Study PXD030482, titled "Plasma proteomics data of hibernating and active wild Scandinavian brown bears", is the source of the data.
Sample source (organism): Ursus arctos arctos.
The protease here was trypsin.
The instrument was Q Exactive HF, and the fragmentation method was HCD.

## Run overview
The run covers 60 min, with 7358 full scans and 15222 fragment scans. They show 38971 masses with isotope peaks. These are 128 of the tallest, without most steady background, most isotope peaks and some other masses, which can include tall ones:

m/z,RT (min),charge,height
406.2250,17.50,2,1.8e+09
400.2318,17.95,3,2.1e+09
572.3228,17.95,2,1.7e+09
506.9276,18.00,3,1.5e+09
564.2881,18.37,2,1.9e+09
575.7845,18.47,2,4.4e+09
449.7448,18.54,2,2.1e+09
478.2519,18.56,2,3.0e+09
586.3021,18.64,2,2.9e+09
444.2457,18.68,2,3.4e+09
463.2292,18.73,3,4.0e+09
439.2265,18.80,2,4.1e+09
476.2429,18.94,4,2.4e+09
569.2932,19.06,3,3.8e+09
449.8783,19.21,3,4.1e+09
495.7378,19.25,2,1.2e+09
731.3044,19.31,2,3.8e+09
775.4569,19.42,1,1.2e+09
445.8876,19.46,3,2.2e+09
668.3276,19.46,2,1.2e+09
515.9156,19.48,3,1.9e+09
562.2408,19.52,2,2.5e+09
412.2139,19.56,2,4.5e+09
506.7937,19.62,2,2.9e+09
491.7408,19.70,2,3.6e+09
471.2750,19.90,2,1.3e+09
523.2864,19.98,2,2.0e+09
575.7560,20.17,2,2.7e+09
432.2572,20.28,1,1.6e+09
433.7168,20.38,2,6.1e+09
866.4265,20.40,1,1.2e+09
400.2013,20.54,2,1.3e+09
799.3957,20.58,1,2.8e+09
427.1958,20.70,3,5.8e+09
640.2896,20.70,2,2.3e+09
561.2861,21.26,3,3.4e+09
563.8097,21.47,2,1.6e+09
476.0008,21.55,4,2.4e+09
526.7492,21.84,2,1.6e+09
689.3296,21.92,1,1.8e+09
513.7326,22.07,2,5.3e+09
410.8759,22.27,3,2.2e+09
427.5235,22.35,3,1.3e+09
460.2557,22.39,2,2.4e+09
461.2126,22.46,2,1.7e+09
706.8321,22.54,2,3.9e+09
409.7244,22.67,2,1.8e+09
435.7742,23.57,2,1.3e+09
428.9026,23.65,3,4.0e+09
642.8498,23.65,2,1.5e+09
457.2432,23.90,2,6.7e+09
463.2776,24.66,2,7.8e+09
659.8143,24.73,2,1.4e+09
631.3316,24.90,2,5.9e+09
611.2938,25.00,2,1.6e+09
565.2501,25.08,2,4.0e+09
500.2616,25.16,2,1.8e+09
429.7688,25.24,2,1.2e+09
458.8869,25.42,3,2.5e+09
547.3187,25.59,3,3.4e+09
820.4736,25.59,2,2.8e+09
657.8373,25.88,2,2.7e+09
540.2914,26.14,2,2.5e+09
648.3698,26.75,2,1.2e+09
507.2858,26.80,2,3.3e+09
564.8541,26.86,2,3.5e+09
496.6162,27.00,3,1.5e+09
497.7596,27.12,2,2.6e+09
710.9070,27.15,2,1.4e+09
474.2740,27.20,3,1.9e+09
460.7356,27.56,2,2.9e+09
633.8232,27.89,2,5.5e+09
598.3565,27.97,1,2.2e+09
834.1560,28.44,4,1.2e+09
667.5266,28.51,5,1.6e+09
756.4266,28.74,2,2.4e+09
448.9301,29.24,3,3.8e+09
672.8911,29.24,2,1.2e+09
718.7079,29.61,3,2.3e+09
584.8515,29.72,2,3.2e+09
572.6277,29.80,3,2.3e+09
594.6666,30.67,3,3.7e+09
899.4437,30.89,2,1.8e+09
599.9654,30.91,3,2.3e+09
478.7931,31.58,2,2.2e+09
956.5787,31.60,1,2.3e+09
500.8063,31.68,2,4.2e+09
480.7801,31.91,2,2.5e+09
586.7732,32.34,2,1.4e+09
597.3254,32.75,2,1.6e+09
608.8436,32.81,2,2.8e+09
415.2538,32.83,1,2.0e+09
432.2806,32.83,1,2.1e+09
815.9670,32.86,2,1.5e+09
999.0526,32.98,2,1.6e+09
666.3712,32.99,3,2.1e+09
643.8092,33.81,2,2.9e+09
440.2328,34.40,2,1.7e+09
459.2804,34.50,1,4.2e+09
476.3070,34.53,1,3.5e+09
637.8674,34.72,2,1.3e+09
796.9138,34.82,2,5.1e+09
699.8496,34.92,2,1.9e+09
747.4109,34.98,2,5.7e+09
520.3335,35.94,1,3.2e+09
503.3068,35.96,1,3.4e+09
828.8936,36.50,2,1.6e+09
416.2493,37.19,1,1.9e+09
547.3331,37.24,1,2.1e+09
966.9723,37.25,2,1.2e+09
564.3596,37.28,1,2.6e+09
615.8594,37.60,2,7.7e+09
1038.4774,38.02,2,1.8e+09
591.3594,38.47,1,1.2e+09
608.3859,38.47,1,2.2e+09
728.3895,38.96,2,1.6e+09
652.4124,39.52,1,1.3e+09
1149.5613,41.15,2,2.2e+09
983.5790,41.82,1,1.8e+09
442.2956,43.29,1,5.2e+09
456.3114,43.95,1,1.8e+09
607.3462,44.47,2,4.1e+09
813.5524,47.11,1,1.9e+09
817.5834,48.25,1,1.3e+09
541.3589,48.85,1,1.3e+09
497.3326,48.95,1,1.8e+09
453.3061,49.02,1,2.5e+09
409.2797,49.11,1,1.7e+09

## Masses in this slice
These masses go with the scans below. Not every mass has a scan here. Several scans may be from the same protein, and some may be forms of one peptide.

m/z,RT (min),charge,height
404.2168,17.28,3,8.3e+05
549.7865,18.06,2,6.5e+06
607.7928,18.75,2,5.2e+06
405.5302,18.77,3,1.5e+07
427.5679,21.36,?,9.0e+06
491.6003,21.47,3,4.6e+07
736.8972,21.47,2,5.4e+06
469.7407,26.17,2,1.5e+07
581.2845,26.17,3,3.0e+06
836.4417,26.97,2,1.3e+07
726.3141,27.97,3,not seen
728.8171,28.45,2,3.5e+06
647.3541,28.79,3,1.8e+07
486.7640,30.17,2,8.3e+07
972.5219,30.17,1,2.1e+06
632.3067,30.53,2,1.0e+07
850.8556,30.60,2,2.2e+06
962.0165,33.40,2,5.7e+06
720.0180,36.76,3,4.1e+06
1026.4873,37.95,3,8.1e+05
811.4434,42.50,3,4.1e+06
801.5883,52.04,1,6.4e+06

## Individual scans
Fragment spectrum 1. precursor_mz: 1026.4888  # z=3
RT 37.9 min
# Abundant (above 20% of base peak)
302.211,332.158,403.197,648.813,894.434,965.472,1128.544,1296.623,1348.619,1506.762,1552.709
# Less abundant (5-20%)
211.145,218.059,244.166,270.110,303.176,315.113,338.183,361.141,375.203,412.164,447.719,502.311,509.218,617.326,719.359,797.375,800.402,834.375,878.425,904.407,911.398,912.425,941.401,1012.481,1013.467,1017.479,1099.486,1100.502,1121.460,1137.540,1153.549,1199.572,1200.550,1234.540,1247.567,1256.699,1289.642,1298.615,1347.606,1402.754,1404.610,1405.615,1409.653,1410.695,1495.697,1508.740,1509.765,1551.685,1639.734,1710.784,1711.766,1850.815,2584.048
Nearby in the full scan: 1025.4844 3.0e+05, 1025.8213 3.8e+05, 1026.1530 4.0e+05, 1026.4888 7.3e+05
Fragment ions: int(PI) = 211.145, b2 = 218.059, b3 = 315.113, int(SFP) = 332.158, y2 = 338.183, int(PAYA) = 403.197, b4 = 412.164, y8++ = 447.719, b5 = 509.218, int(PPPPID) = 617.326, y12++ = 648.813, b7 = 719.359, y7 = 797.375, b8 = 834.375, y8 = 894.434, y9 = 965.472, b11 = 1121.460, y10 = 1128.544, y11 = 1199.572, b12 = 1234.540, y12 = 1296.623, b14-H2O = 1404.610, b14-H2O iso1 = 1405.615, y14 = 1506.762, b15-H2O = 1551.685
Sequences that fit:
- C[+57.0215]GPPPPIDN[+0.9840]GDITSFPLPAYAPGSSVEYR at M+2, probability 0.90
Protein: LOW QUALITY PROTEIN: complement factor H-like (LOC103669361, A0A384CM87, Ursus maritimus)

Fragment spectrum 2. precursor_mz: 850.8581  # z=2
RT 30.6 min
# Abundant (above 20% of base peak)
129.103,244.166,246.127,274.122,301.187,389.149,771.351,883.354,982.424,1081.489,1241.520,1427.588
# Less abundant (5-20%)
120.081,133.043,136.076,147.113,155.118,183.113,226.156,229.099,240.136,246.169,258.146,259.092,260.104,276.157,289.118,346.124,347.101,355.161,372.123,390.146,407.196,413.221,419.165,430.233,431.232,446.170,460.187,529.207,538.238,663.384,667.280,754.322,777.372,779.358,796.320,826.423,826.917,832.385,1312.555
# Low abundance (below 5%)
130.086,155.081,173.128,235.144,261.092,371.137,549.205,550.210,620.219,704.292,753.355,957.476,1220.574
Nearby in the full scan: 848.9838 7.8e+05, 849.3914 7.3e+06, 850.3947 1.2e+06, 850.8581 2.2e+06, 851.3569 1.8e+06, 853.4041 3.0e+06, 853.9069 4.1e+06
Fragment ions: y1-H2O = 129.103, y1-NH3 = 130.086, a1 = 133.043, y1 = 147.113, a2 = 246.127, y2-H2O = 258.146, int(EE) = 259.092, int(EM) = 261.092, b2 = 274.122, y2 = 276.157, int(SEE) = 346.124, int(DAC[+57.0215]) = 347.101, b3-H2O = 371.137, b3 = 389.149, y3 = 407.196, int(DAC[+57.0215]V) = 446.170, b4 = 460.187, y4 = 538.238, b5 = 620.219, y5 = 667.280, y6 = 796.320, y7 = 883.354, y8 = 982.424, y9 = 1081.489, y10 = 1241.520, y11 = 1312.555, y12 = 1427.588
Sequences that fit:
- C[+57.0215]LDAC[+57.0215]VVSEEMMEK, probability 0.99
Protein: LOW QUALITY PROTEIN: complement factor H-like (LOC103669361, A0A384CM87, Ursus maritimus)

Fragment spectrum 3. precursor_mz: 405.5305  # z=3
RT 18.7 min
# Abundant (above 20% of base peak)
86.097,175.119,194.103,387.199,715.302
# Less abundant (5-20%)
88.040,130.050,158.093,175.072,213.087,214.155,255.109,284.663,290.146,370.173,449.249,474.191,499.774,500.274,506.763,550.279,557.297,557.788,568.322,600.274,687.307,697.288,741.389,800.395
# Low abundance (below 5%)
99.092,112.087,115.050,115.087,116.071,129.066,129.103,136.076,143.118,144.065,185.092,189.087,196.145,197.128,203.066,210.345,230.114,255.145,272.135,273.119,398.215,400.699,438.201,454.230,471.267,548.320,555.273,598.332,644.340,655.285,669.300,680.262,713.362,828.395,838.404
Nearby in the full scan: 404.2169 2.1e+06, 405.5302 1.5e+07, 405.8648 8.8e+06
Fragment ions: Imm-L/I = 86.097, a1 = 88.040, Imm-R-NH3 = 112.087, y1-NH3 = 158.093, a2 = 175.072, y1 = 175.119, int(PS) = 185.092, y3++ = 194.103, b2 = 203.066, int(PD) = 213.087, y2-H2O = 272.135, y2-NH3 = 273.119, y2 = 290.146, y3-NH3 = 370.173, y3 = 387.199, int(RPSG) = 398.215, y8++ = 449.249, b4 = 474.191, y9++ = 506.763, y10++ = 550.279, y6 = 644.340, a7 = 687.307, b7-H2O = 697.288, b7 = 715.302, y7 = 741.389
Sequences that fit:
- DSN[+0.9840]RPSGIPDR, probability 0.99
Protein: Ig-like domain-containing protein (A0A452QLV6, Ursus americanus)

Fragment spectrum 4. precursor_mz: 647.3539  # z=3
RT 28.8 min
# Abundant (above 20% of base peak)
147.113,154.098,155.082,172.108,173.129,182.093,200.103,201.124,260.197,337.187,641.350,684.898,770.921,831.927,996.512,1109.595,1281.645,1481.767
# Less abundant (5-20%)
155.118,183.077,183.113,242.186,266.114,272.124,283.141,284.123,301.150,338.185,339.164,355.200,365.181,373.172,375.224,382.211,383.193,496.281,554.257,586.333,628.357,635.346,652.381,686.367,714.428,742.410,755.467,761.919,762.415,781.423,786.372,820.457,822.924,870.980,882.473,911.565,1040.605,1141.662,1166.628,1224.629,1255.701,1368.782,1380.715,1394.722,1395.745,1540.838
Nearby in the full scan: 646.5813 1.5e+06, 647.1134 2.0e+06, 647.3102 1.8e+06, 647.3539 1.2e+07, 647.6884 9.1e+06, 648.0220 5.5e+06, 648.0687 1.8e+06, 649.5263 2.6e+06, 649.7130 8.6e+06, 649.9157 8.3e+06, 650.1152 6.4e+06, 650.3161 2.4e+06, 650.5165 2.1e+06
Fragment ions: y1 = 147.113, int(PG) = 155.082, a2 = 172.108, int(TV-CO) = 173.129, b2-H2O = 182.093, b2-NH3 = 183.077, int(TV-H2O) = 183.113, b2 = 200.103, int(TV) = 201.124, y2-H2O = 242.186, y2 = 260.197, int(VGD) = 272.124, b3-H2O = 283.141, b3-NH3 = 284.123, b3 = 301.150, int(TVGD) = 373.172, y3 = 375.224, b4-H2O = 382.211, b4-NH3 = 383.193, int(PGLLD) = 496.281, b6-H2O = 554.257, y11++ = 628.357, prec-H2O+++ = 641.350, y12++ = 684.898, y13++ = 742.410, y7 = 755.467, y14-H2O++ = 761.919, y14-NH3++ = 762.415, y14++ = 770.921, y15++ = 820.457, b16-H2O++ = 831.927, y16++ = 870.980, y8 = 911.565, y9 = 1040.605, y10 = 1141.662, y11 = 1255.701, y12 = 1368.782, y14 = 1540.838
Sequences that fit:
- QATVGDINTERPGLLDLK, probability 0.99
Protein: Acyl-CoA-binding protein (DBI, A0A452QNE4, Ursus americanus)

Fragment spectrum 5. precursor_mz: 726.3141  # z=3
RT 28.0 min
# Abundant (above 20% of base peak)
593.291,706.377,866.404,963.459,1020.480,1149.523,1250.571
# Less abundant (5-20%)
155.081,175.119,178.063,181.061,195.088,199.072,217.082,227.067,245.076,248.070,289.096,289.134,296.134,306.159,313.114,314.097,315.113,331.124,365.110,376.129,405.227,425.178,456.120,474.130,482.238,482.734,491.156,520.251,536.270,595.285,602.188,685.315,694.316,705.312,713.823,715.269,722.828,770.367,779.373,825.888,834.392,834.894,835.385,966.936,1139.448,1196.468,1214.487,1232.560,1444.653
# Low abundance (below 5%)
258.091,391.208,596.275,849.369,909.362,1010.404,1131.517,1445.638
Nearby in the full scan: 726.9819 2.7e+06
Fragment ions: int(GP) = 155.081, y1 = 175.119, int(GH) = 195.088, a2 = 217.082, b2-H2O = 227.067, b2 = 245.076, int(SC[+57.0215]) = 248.070, int(PC[+57.0215]) = 258.091, int(C[+57.0215]Q) = 289.096, y2-NH3 = 289.134, int(GHT) = 296.134, y2 = 306.159, b3-H2O = 314.097, int(GPC[+57.0215]) = 315.113, int(SC[+57.0215]Q) = 376.129, y3 = 405.227, int(GHTE) = 425.178, b4-H2O = 474.130, y8++ = 482.238, int(DSC[+57.0215]Q) = 491.156, y4 = 536.270, y5 = 593.291, b5-H2O = 602.188, y12-H2O++ = 685.315, y12++ = 694.316, y6 = 706.377, y13-H2O++ = 713.823, b6-H2O = 715.269, y13++ = 722.828, y14-H2O++ = 770.367, y14++ = 779.373, y15-H2O++ = 834.392, y15-NH3++ = 834.894, y7-NH3 = 849.369, y7 = 866.404, b8-H2O = 909.362, y8 = 963.459, y17++ = 966.936, b9-H2O = 1010.404, y9 = 1020.480, y10-H2O = 1131.517, b10-H2O = 1139.448, y10 = 1149.523, b11-H2O = 1196.468, b11 = 1214.487, y11-H2O = 1232.560, y11 = 1250.571, y13 = 1444.653
Sequences that fit:
- EDSC[+57.0215]QLGHTEGPC[+57.0215]LGMVMR, probability 0.75
- anything else, probability 0.25

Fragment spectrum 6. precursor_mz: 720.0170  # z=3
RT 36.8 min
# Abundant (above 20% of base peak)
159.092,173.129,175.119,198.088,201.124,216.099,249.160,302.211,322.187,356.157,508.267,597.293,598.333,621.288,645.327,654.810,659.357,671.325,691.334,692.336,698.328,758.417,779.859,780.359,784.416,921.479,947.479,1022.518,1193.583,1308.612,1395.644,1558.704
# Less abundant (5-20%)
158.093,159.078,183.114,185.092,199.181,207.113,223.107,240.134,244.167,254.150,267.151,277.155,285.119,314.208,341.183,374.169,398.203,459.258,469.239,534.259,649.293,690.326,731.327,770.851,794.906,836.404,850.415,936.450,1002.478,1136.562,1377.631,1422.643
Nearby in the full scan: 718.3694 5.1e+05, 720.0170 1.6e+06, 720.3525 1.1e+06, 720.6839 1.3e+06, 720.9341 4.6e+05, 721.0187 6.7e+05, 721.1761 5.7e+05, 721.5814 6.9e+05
Fragment ions: y1-NH3 = 158.093, b2 = 159.078, Imm-W = 159.092, y1 = 175.119, int(SLL) = 314.208, y2 = 322.187, b4-H2O = 356.157, b4 = 374.169, b5-H2O = 469.239, y3 = 508.267, y4 = 671.325, y12-H2O++ = 770.851, y12++ = 779.859, y12++ iso1 = 780.359, y5 = 784.416, y13++ = 836.404, y15++ = 936.450, y6 = 947.479, y12 = 1558.704
Sequences that fit:
- ASQSLLHSN[+0.9840]GNTYLYWFR, probability 0.75
- ASQSLLHSNGN[+0.9840]TYLYWFR, probability 0.15
These differ only in where the modification sits.
Protein: Ig-like domain-containing protein (A0A452TSB7, Ursus maritimus)

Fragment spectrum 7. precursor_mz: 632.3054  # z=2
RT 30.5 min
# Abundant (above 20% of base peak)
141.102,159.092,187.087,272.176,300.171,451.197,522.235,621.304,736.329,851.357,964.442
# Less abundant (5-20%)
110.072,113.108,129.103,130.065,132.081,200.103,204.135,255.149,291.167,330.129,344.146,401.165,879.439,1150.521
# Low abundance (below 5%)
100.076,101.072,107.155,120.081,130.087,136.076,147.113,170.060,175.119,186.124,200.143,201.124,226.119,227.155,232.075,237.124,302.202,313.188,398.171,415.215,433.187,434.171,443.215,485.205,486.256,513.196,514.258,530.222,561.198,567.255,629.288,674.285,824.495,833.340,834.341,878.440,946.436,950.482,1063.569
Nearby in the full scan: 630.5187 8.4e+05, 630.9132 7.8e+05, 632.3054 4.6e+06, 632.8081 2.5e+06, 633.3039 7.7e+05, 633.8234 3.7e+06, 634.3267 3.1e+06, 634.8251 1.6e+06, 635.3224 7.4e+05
Fragment ions: y1-H2O = 129.103, y1-NH3 = 130.087, y1 = 147.113, Imm-W = 159.092, y2-H2O = 186.124, y2 = 204.135, int(AC[+57.0215]) = 232.075, a2 = 272.176, y3 = 291.167, b2 = 300.171, int(DDV) = 330.129, int(LDD) = 344.146, int(DDVA) = 401.165, y4-H2O = 433.187, y4-NH3 = 434.171, int(LDDV) = 443.215, y4 = 451.197, y5 = 522.235, int(WLDD) = 530.222, y10-NH3++ = 567.255, y6 = 621.304, y7 = 736.329, y8-H2O = 833.340, y8-H2O iso1 = 834.341, y8 = 851.357, y9-H2O = 946.436, y9 = 964.442, y10 = 1150.521
Sequences that fit:
- IWLDDVAC[+57.0215]SGK, probability 0.99
Protein: CD5 molecule like (CD5L, A0A452R9W8, Ursus americanus)

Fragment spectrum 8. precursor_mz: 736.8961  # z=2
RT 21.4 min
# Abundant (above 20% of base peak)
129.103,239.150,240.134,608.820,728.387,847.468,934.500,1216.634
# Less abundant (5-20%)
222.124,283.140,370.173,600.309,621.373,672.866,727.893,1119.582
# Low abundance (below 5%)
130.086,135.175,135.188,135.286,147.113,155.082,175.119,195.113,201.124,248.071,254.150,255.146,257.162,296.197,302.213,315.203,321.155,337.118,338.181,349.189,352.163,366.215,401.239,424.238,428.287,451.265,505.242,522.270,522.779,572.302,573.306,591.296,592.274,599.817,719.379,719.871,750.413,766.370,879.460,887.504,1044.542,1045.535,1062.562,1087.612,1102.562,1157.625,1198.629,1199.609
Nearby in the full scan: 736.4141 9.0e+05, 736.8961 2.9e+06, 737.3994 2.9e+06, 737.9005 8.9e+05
Fragment ions: int(PG) = 155.082, y1 = 175.119, b2-H2O = 239.150, b2-NH3 = 240.134, b2 = 257.162, int(PGQ) = 283.140, y2-NH3 = 321.155, y2 = 338.181, int(PGQS) = 370.173, y7++ = 424.238, y3 = 451.265, b5-NH3 = 522.270, y9-H2O++ = 522.779, y11-H2O++ = 599.817, y11-NH3++ = 600.309, y11++ = 608.820, y5 = 621.373, y12++ = 672.866, prec-H2O++ = 727.893, prec-NH3++ = 728.387, y6 = 750.413, y7 = 847.468, y8 = 934.500, y9-H2O = 1044.542, y9-NH3 = 1045.535, y9 = 1062.562, y10-NH3 = 1102.562, y10 = 1119.582, y11-H2O = 1198.629, y11-NH3 = 1199.609, y11 = 1216.634
Sequences that fit:
- QKPGQSPEGLIYR, probability 0.99
Protein: Ig-like domain-containing protein (A0A452TSB7, Ursus maritimus)

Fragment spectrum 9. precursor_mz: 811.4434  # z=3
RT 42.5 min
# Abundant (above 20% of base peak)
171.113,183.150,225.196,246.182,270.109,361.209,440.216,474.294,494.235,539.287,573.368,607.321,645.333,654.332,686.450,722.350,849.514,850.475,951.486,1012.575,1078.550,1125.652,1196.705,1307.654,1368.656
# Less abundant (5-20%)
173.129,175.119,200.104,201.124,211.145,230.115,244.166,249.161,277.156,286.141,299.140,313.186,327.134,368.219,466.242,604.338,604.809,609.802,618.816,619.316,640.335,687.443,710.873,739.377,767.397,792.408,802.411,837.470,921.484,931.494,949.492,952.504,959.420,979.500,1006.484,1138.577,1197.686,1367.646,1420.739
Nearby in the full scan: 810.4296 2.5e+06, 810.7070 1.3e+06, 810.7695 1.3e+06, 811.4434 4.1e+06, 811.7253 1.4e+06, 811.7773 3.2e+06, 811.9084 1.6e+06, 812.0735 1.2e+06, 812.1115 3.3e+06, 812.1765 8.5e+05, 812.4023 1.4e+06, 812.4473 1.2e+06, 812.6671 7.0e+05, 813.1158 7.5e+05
Fragment ions: no assignments
Sequences that fit: unassigned

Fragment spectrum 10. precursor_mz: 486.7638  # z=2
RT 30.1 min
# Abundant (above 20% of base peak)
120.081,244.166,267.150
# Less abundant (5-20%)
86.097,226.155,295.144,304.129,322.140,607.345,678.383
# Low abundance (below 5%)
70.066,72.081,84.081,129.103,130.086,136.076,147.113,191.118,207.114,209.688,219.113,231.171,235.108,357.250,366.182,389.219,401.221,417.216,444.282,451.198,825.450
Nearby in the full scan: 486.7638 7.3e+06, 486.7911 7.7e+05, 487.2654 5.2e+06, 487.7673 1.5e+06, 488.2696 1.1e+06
Fragment ions: Imm-P = 70.066, Imm-K-NH3 = 84.081, Imm-L/I = 86.097, Imm-F = 120.081, y1-H2O = 129.103, y1-NH3 = 130.086, Imm-Y = 136.076, y1 = 147.113, int(FA-CO) = 191.118, int(AY-CO) = 207.114, int(FA) = 219.113, y2-H2O = 226.155, int(AY) = 235.108, y2 = 244.166, a2 = 267.150, b2 = 295.144, int(AYS-H2O) = 304.129, int(AYS) = 322.140, y3 = 357.250, b3 = 366.182, y4 = 444.282, y5 = 607.345, y6 = 678.383, y7 = 825.450
Sequences that fit:
- FFAYSLPK, probability 0.99
Protein: Histidine-rich glycoprotein (HRG, A0A384D9G8, Ursus maritimus)

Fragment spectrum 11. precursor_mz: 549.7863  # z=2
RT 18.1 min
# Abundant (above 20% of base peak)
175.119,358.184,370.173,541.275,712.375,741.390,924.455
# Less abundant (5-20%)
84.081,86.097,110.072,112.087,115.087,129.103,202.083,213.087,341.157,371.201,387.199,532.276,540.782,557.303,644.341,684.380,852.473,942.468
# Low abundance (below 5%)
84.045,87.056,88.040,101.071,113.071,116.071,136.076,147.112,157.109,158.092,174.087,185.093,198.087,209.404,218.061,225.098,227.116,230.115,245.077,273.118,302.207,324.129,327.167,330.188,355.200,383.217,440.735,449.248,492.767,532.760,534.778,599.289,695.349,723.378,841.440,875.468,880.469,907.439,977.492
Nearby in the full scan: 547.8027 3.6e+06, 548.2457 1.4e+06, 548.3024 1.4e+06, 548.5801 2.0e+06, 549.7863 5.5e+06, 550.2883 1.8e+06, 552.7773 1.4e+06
Relative to scan 3, this peptide measures about 116.01 Da lighter. Shared peaks include scan 3's y1, y3, y6, y7 and y8++. Shifted by that mass: that scan's b4 to 358.184 (b3 here), b7 to 599.289 (b6 here).
Fragment ions: Imm-L/I = 86.097, Imm-N = 87.056, Imm-D = 88.040, Imm-R-NH3 = 112.087, y1-H2O = 157.109, y1-NH3 = 158.092, a2 = 174.087, y1 = 175.119, int(PS) = 185.093, b2 = 202.083, int(PD) = 213.087, y2-NH3 = 273.118, a3 = 330.188, b3-NH3 = 341.157, int(PSGI) = 355.200, b3 = 358.184, y3-NH3 = 370.173, y7++ = 371.201, y3 = 387.199, y8-NH3++ = 440.735, y8++ = 449.248, prec-H2O++ = 540.782, prec-NH3++ = 541.275, y5 = 557.303, b6 = 599.289, y6 = 644.341, a7 = 684.380, b7-NH3 = 695.349, b7 = 712.375, y7-H2O = 723.378, y7 = 741.390, y8-NH3 = 880.469, b9 = 924.455
Sequences that fit:
- SNRPSGIPDR, probability 0.99
Protein: Ig-like domain-containing protein (A0A452QLV6, Ursus americanus)

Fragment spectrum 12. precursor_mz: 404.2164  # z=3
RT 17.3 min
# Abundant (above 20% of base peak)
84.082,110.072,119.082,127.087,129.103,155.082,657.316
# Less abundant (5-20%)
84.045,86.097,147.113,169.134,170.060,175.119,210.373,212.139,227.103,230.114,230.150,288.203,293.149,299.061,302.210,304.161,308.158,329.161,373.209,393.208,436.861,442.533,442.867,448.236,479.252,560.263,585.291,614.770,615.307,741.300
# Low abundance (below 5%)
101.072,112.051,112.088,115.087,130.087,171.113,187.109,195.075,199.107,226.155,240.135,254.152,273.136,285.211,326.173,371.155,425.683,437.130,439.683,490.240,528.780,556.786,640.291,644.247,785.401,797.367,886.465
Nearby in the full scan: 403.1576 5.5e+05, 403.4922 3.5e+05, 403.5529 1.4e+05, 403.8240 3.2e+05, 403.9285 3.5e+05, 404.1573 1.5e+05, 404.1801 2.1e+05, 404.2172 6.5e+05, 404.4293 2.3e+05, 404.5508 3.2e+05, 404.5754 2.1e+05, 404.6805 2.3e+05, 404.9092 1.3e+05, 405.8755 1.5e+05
Fragment ions: Imm-K-NH3 = 84.082, Imm-R-NH3 = 112.088, a2 = 127.087, b2 = 155.082, y1 = 175.119, a3 = 226.155, b3 = 254.152, y6++ = 329.161, y7++ = 393.208, y9++ = 479.252, y5 = 560.263, y6-NH3 = 640.291, y6 = 657.316, y8 = 886.465
Sequences that fit:
- GPVATKPGAC[+57.0215]PR, probability 0.99
Protein: Peptidase inhibitor 3 (PI3, A0A452RT51, Ursus americanus)

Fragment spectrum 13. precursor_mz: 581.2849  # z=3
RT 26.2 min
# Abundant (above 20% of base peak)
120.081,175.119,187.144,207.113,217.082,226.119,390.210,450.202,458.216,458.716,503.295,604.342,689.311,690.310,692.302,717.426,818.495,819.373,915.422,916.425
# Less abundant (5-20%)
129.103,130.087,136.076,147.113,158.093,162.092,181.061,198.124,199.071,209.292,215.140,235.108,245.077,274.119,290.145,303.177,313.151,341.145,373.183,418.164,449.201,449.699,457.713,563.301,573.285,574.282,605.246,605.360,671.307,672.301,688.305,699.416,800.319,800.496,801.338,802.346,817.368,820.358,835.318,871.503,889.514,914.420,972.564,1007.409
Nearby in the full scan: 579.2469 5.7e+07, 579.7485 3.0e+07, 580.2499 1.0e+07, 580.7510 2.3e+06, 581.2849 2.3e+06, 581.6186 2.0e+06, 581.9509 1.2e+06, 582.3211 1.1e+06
Fragment ions: Imm-F = 120.081, y1-NH3 = 158.093, y1 = 175.119, a2 = 207.113, b2 = 235.108, b3-H2O = 274.119, y3 = 303.177, y4-NH3 = 373.183, y4 = 390.210, y5 = 503.295, y6 = 604.342, y7-H2O = 699.416, y7 = 717.426, b9-H2O = 835.318, y9-H2O = 871.503, y9 = 889.514, b11-H2O = 1007.409
Sequences that fit:
- FSGSN[+0.9840]SGNTATLTISGAR, probability 0.50
- FSGSNSGN[+0.9840]TATLTISGAR, probability 0.35
- anything else, probability 0.15
These differ only in where the modification sits.
Protein: Ig-like domain-containing protein (A0A452QLV6, Ursus americanus)

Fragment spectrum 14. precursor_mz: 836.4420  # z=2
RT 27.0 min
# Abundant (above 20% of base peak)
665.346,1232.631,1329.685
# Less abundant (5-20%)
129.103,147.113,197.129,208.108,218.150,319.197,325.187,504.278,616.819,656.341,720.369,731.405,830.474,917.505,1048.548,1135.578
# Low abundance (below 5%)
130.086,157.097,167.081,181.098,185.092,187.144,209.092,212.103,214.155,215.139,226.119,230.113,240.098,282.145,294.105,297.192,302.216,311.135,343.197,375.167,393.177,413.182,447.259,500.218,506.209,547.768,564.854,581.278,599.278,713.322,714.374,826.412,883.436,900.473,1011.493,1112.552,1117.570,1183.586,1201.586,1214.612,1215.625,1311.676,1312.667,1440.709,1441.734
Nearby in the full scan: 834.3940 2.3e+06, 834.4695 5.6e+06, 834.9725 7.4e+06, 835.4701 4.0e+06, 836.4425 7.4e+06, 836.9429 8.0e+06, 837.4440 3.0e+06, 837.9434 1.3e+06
Fragment ions: y1-H2O = 129.103, y1-NH3 = 130.086, y1 = 147.113, int(PS-CO) = 157.097, int(PS-H2O) = 167.081, int(PS) = 185.092, a2 = 187.144, b2-H2O = 197.129, int(TQ-H2O) = 212.103, b2 = 215.139, y2 = 218.150, int(QP) = 226.119, int(TQ) = 230.113, int(PPS) = 282.145, y3 = 319.197, b3-H2O = 325.187, b3 = 343.197, int(PPSM) = 413.182, y4 = 447.259, int(PPSMS) = 500.218, y5 = 504.278, y12++ = 616.819, y13-H2O++ = 656.341, y13++ = 665.346, y7-NH3 = 714.374, y14-H2O++ = 720.369, y7 = 731.405, y8 = 830.474, y9-NH3 = 900.473, y9 = 917.505, y10 = 1048.548, y11-H2O = 1117.570, y11 = 1135.578, y12-H2O = 1214.612, y12-H2O iso1 = 1215.625, y12 = 1232.631, y13-H2O = 1311.676, y13-NH3 = 1312.667, y13 = 1329.685, y14-NH3 = 1440.709
Sequences that fit:
- LTQPPSMSVNLGQTAK, probability 0.99
Protein: Ig-like domain-containing protein (A0A452QLV6, Ursus americanus)

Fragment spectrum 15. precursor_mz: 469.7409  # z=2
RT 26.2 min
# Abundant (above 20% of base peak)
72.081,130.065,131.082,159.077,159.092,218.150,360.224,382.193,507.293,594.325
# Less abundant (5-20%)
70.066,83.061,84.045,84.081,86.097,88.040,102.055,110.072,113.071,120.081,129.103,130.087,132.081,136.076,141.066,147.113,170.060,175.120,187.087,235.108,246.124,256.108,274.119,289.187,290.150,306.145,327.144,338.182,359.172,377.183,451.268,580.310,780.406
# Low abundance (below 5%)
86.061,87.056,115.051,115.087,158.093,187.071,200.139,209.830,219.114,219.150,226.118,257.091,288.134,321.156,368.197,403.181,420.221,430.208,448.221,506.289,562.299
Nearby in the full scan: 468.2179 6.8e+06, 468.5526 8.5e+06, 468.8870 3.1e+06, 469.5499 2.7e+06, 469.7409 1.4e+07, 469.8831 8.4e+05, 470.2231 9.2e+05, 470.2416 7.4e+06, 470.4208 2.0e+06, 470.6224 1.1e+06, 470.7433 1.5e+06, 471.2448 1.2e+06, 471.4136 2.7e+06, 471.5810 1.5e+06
Fragment ions: Imm-K-NH3 = 84.081, Imm-F = 120.081, y1-H2O = 129.103, y1-NH3 = 130.087, a2 = 131.082, b2-H2O = 141.066, y1 = 147.113, b2 = 159.077, Imm-W = 159.092, y2-H2O = 200.139, y2 = 218.150, int(FA) = 219.114, int(SF) = 235.108, int(SW-CO) = 246.124, int(SW-H2O) = 256.108, int(SW) = 274.119, int(SFA-H2O) = 288.134, y3 = 289.187, int(FAA) = 290.150, int(SFA) = 306.145, b3-H2O = 327.144, y4 = 360.224, int(SFAA) = 377.183, y7-NH3++ = 382.193, y5 = 507.293, y6 = 594.325, y7 = 780.406
Sequences that fit:
- ASWSFAAAK, probability 0.99
Protein: CD5 molecule like (CD5L, A0A452R9W8, Ursus americanus)

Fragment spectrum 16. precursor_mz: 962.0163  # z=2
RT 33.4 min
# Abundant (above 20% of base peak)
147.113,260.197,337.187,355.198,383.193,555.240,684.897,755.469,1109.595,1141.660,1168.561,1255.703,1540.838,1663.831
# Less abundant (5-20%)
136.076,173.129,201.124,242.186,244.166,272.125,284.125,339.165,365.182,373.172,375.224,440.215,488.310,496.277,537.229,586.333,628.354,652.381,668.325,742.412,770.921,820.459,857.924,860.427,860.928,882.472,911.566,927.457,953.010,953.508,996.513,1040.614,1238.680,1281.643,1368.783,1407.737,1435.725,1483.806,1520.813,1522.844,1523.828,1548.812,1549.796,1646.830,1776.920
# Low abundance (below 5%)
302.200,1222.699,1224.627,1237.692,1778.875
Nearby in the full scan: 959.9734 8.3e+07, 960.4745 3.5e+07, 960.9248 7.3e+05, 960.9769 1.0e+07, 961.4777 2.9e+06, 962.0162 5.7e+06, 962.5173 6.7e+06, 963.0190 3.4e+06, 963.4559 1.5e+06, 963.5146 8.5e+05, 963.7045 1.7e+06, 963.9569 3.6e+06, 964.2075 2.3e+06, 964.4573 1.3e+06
Compared with scan 4, this peptide measures about 17.02 Da lighter. The peaks in common include that scan's y11, y11++, y12, y12++, y13++, y14, y14++ and y15++. Moved by the same mass: that scan's b3 to 284.125.
Fragment ions: y1 = 147.113, int(TV-CO) = 173.129, int(TV) = 201.124, y2-H2O = 242.186, y2 = 260.197, int(VGD) = 272.125, b3 = 284.125, a4 = 355.198, b4-H2O = 365.182, int(TVGD) = 373.172, y3 = 375.224, b4 = 383.193, b5 = 440.215, y4 = 488.310, int(PGLLD) = 496.277, b6-H2O = 537.229, b6 = 555.240, y11++ = 628.354, b7 = 668.325, y12++ = 684.897, y13++ = 742.412, y7 = 755.469, y14++ = 770.921, y15++ = 820.459, y8 = 911.566, prec-H2O++ = 953.010, prec-NH3++ = 953.508, y9 = 1040.614, y10 = 1141.660, b11 = 1168.561, y11-H2O = 1237.692, y11-NH3 = 1238.680, y11 = 1255.703, y12 = 1368.783, b14 = 1435.725, y13 = 1483.806, a15 = 1520.813, y14 = 1540.838, b15 = 1548.812, b16 = 1663.831, b17 = 1776.920
Sequences that fit:
- [-17.0265]-QATVGDINTERPGLLDLK, probability 0.99
Protein: Acyl-CoA-binding protein (DBI, A0A452QNE4, Ursus americanus)

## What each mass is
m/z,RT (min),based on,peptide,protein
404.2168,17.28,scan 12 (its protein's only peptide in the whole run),GPVATKPGAC[+57.0215]PR,PI3 (rests on one peptide)
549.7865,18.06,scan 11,SNRPSGIPDR,Ig-like domain-containing protein (A0A452QLV6)
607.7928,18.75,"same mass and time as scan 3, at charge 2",DSN[+0.9840]RPSGIPDR,Ig-like domain-containing protein (A0A452QLV6)
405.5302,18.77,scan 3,DSN[+0.9840]RPSGIPDR,Ig-like domain-containing protein (A0A452QLV6)
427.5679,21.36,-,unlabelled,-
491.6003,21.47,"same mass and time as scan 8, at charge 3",QKPGQSPEGLIYR,Ig-like domain-containing protein (A0A452TSB7)
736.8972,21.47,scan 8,QKPGQSPEGLIYR,Ig-like domain-containing protein (A0A452TSB7)
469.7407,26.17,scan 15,ASWSFAAAK,CD5L
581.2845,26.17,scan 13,FSGSN[+0.9840]SGNTATLTISGAR (site uncertain),Ig-like domain-containing protein (A0A452QLV6)
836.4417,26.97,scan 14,LTQPPSMSVNLGQTAK,Ig-like domain-containing protein (A0A452QLV6)
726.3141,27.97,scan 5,EDSC[+57.0215]QLGHTEGPC[+57.0215]LGMVMR (uncertain),-
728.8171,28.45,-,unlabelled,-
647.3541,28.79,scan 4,QATVGDINTERPGLLDLK,DBI
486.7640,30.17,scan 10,FFAYSLPK,HRG
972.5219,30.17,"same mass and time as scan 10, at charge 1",FFAYSLPK,HRG
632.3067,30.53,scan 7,IWLDDVAC[+57.0215]SGK,CD5L
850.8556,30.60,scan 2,C[+57.0215]LDAC[+57.0215]VVSEEMMEK,LOW QUALITY PROTEIN: complement factor H-like (A0A384CM87)
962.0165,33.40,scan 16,[-17.0265]-QATVGDINTERPGLLDLK,DBI
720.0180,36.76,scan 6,ASQSLLHSN[+0.9840]GNTYLYWFR (site uncertain),Ig-like domain-containing protein (A0A452TSB7)
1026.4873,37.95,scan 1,C[+57.0215]GPPPPIDN[+0.9840]GDITSFPLPAYAPGSSVEYR at M+2,LOW QUALITY PROTEIN: complement factor H-like (A0A384CM87)
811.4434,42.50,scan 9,unlabelled,-
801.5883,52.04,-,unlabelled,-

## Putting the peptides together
- Scans 1 and 2: 2 peptides of LOW QUALITY PROTEIN: complement factor H-like (LOC103669361, A0A384CM87, Ursus maritimus). These scans cover residues 632-660 and 686-699 of its 756 residues.
- Scans 3, 11, 13 and 14: 4 peptides of Ig-like domain-containing protein (A0A452QLV6, Ursus americanus). These scans cover residues 6-21 and 52-80 of its 106 residues.
- Scans 6 and 8: 2 peptides of Ig-like domain-containing protein (A0A452TSB7, Ursus maritimus). These scans cover residues 45-75 of its 151 residues.
- Scans 7 and 15: 2 peptides of CD5 molecule like (CD5L, A0A452R9W8, Ursus americanus). These scans cover residues 164-172 and 307-317 of its 381 residues.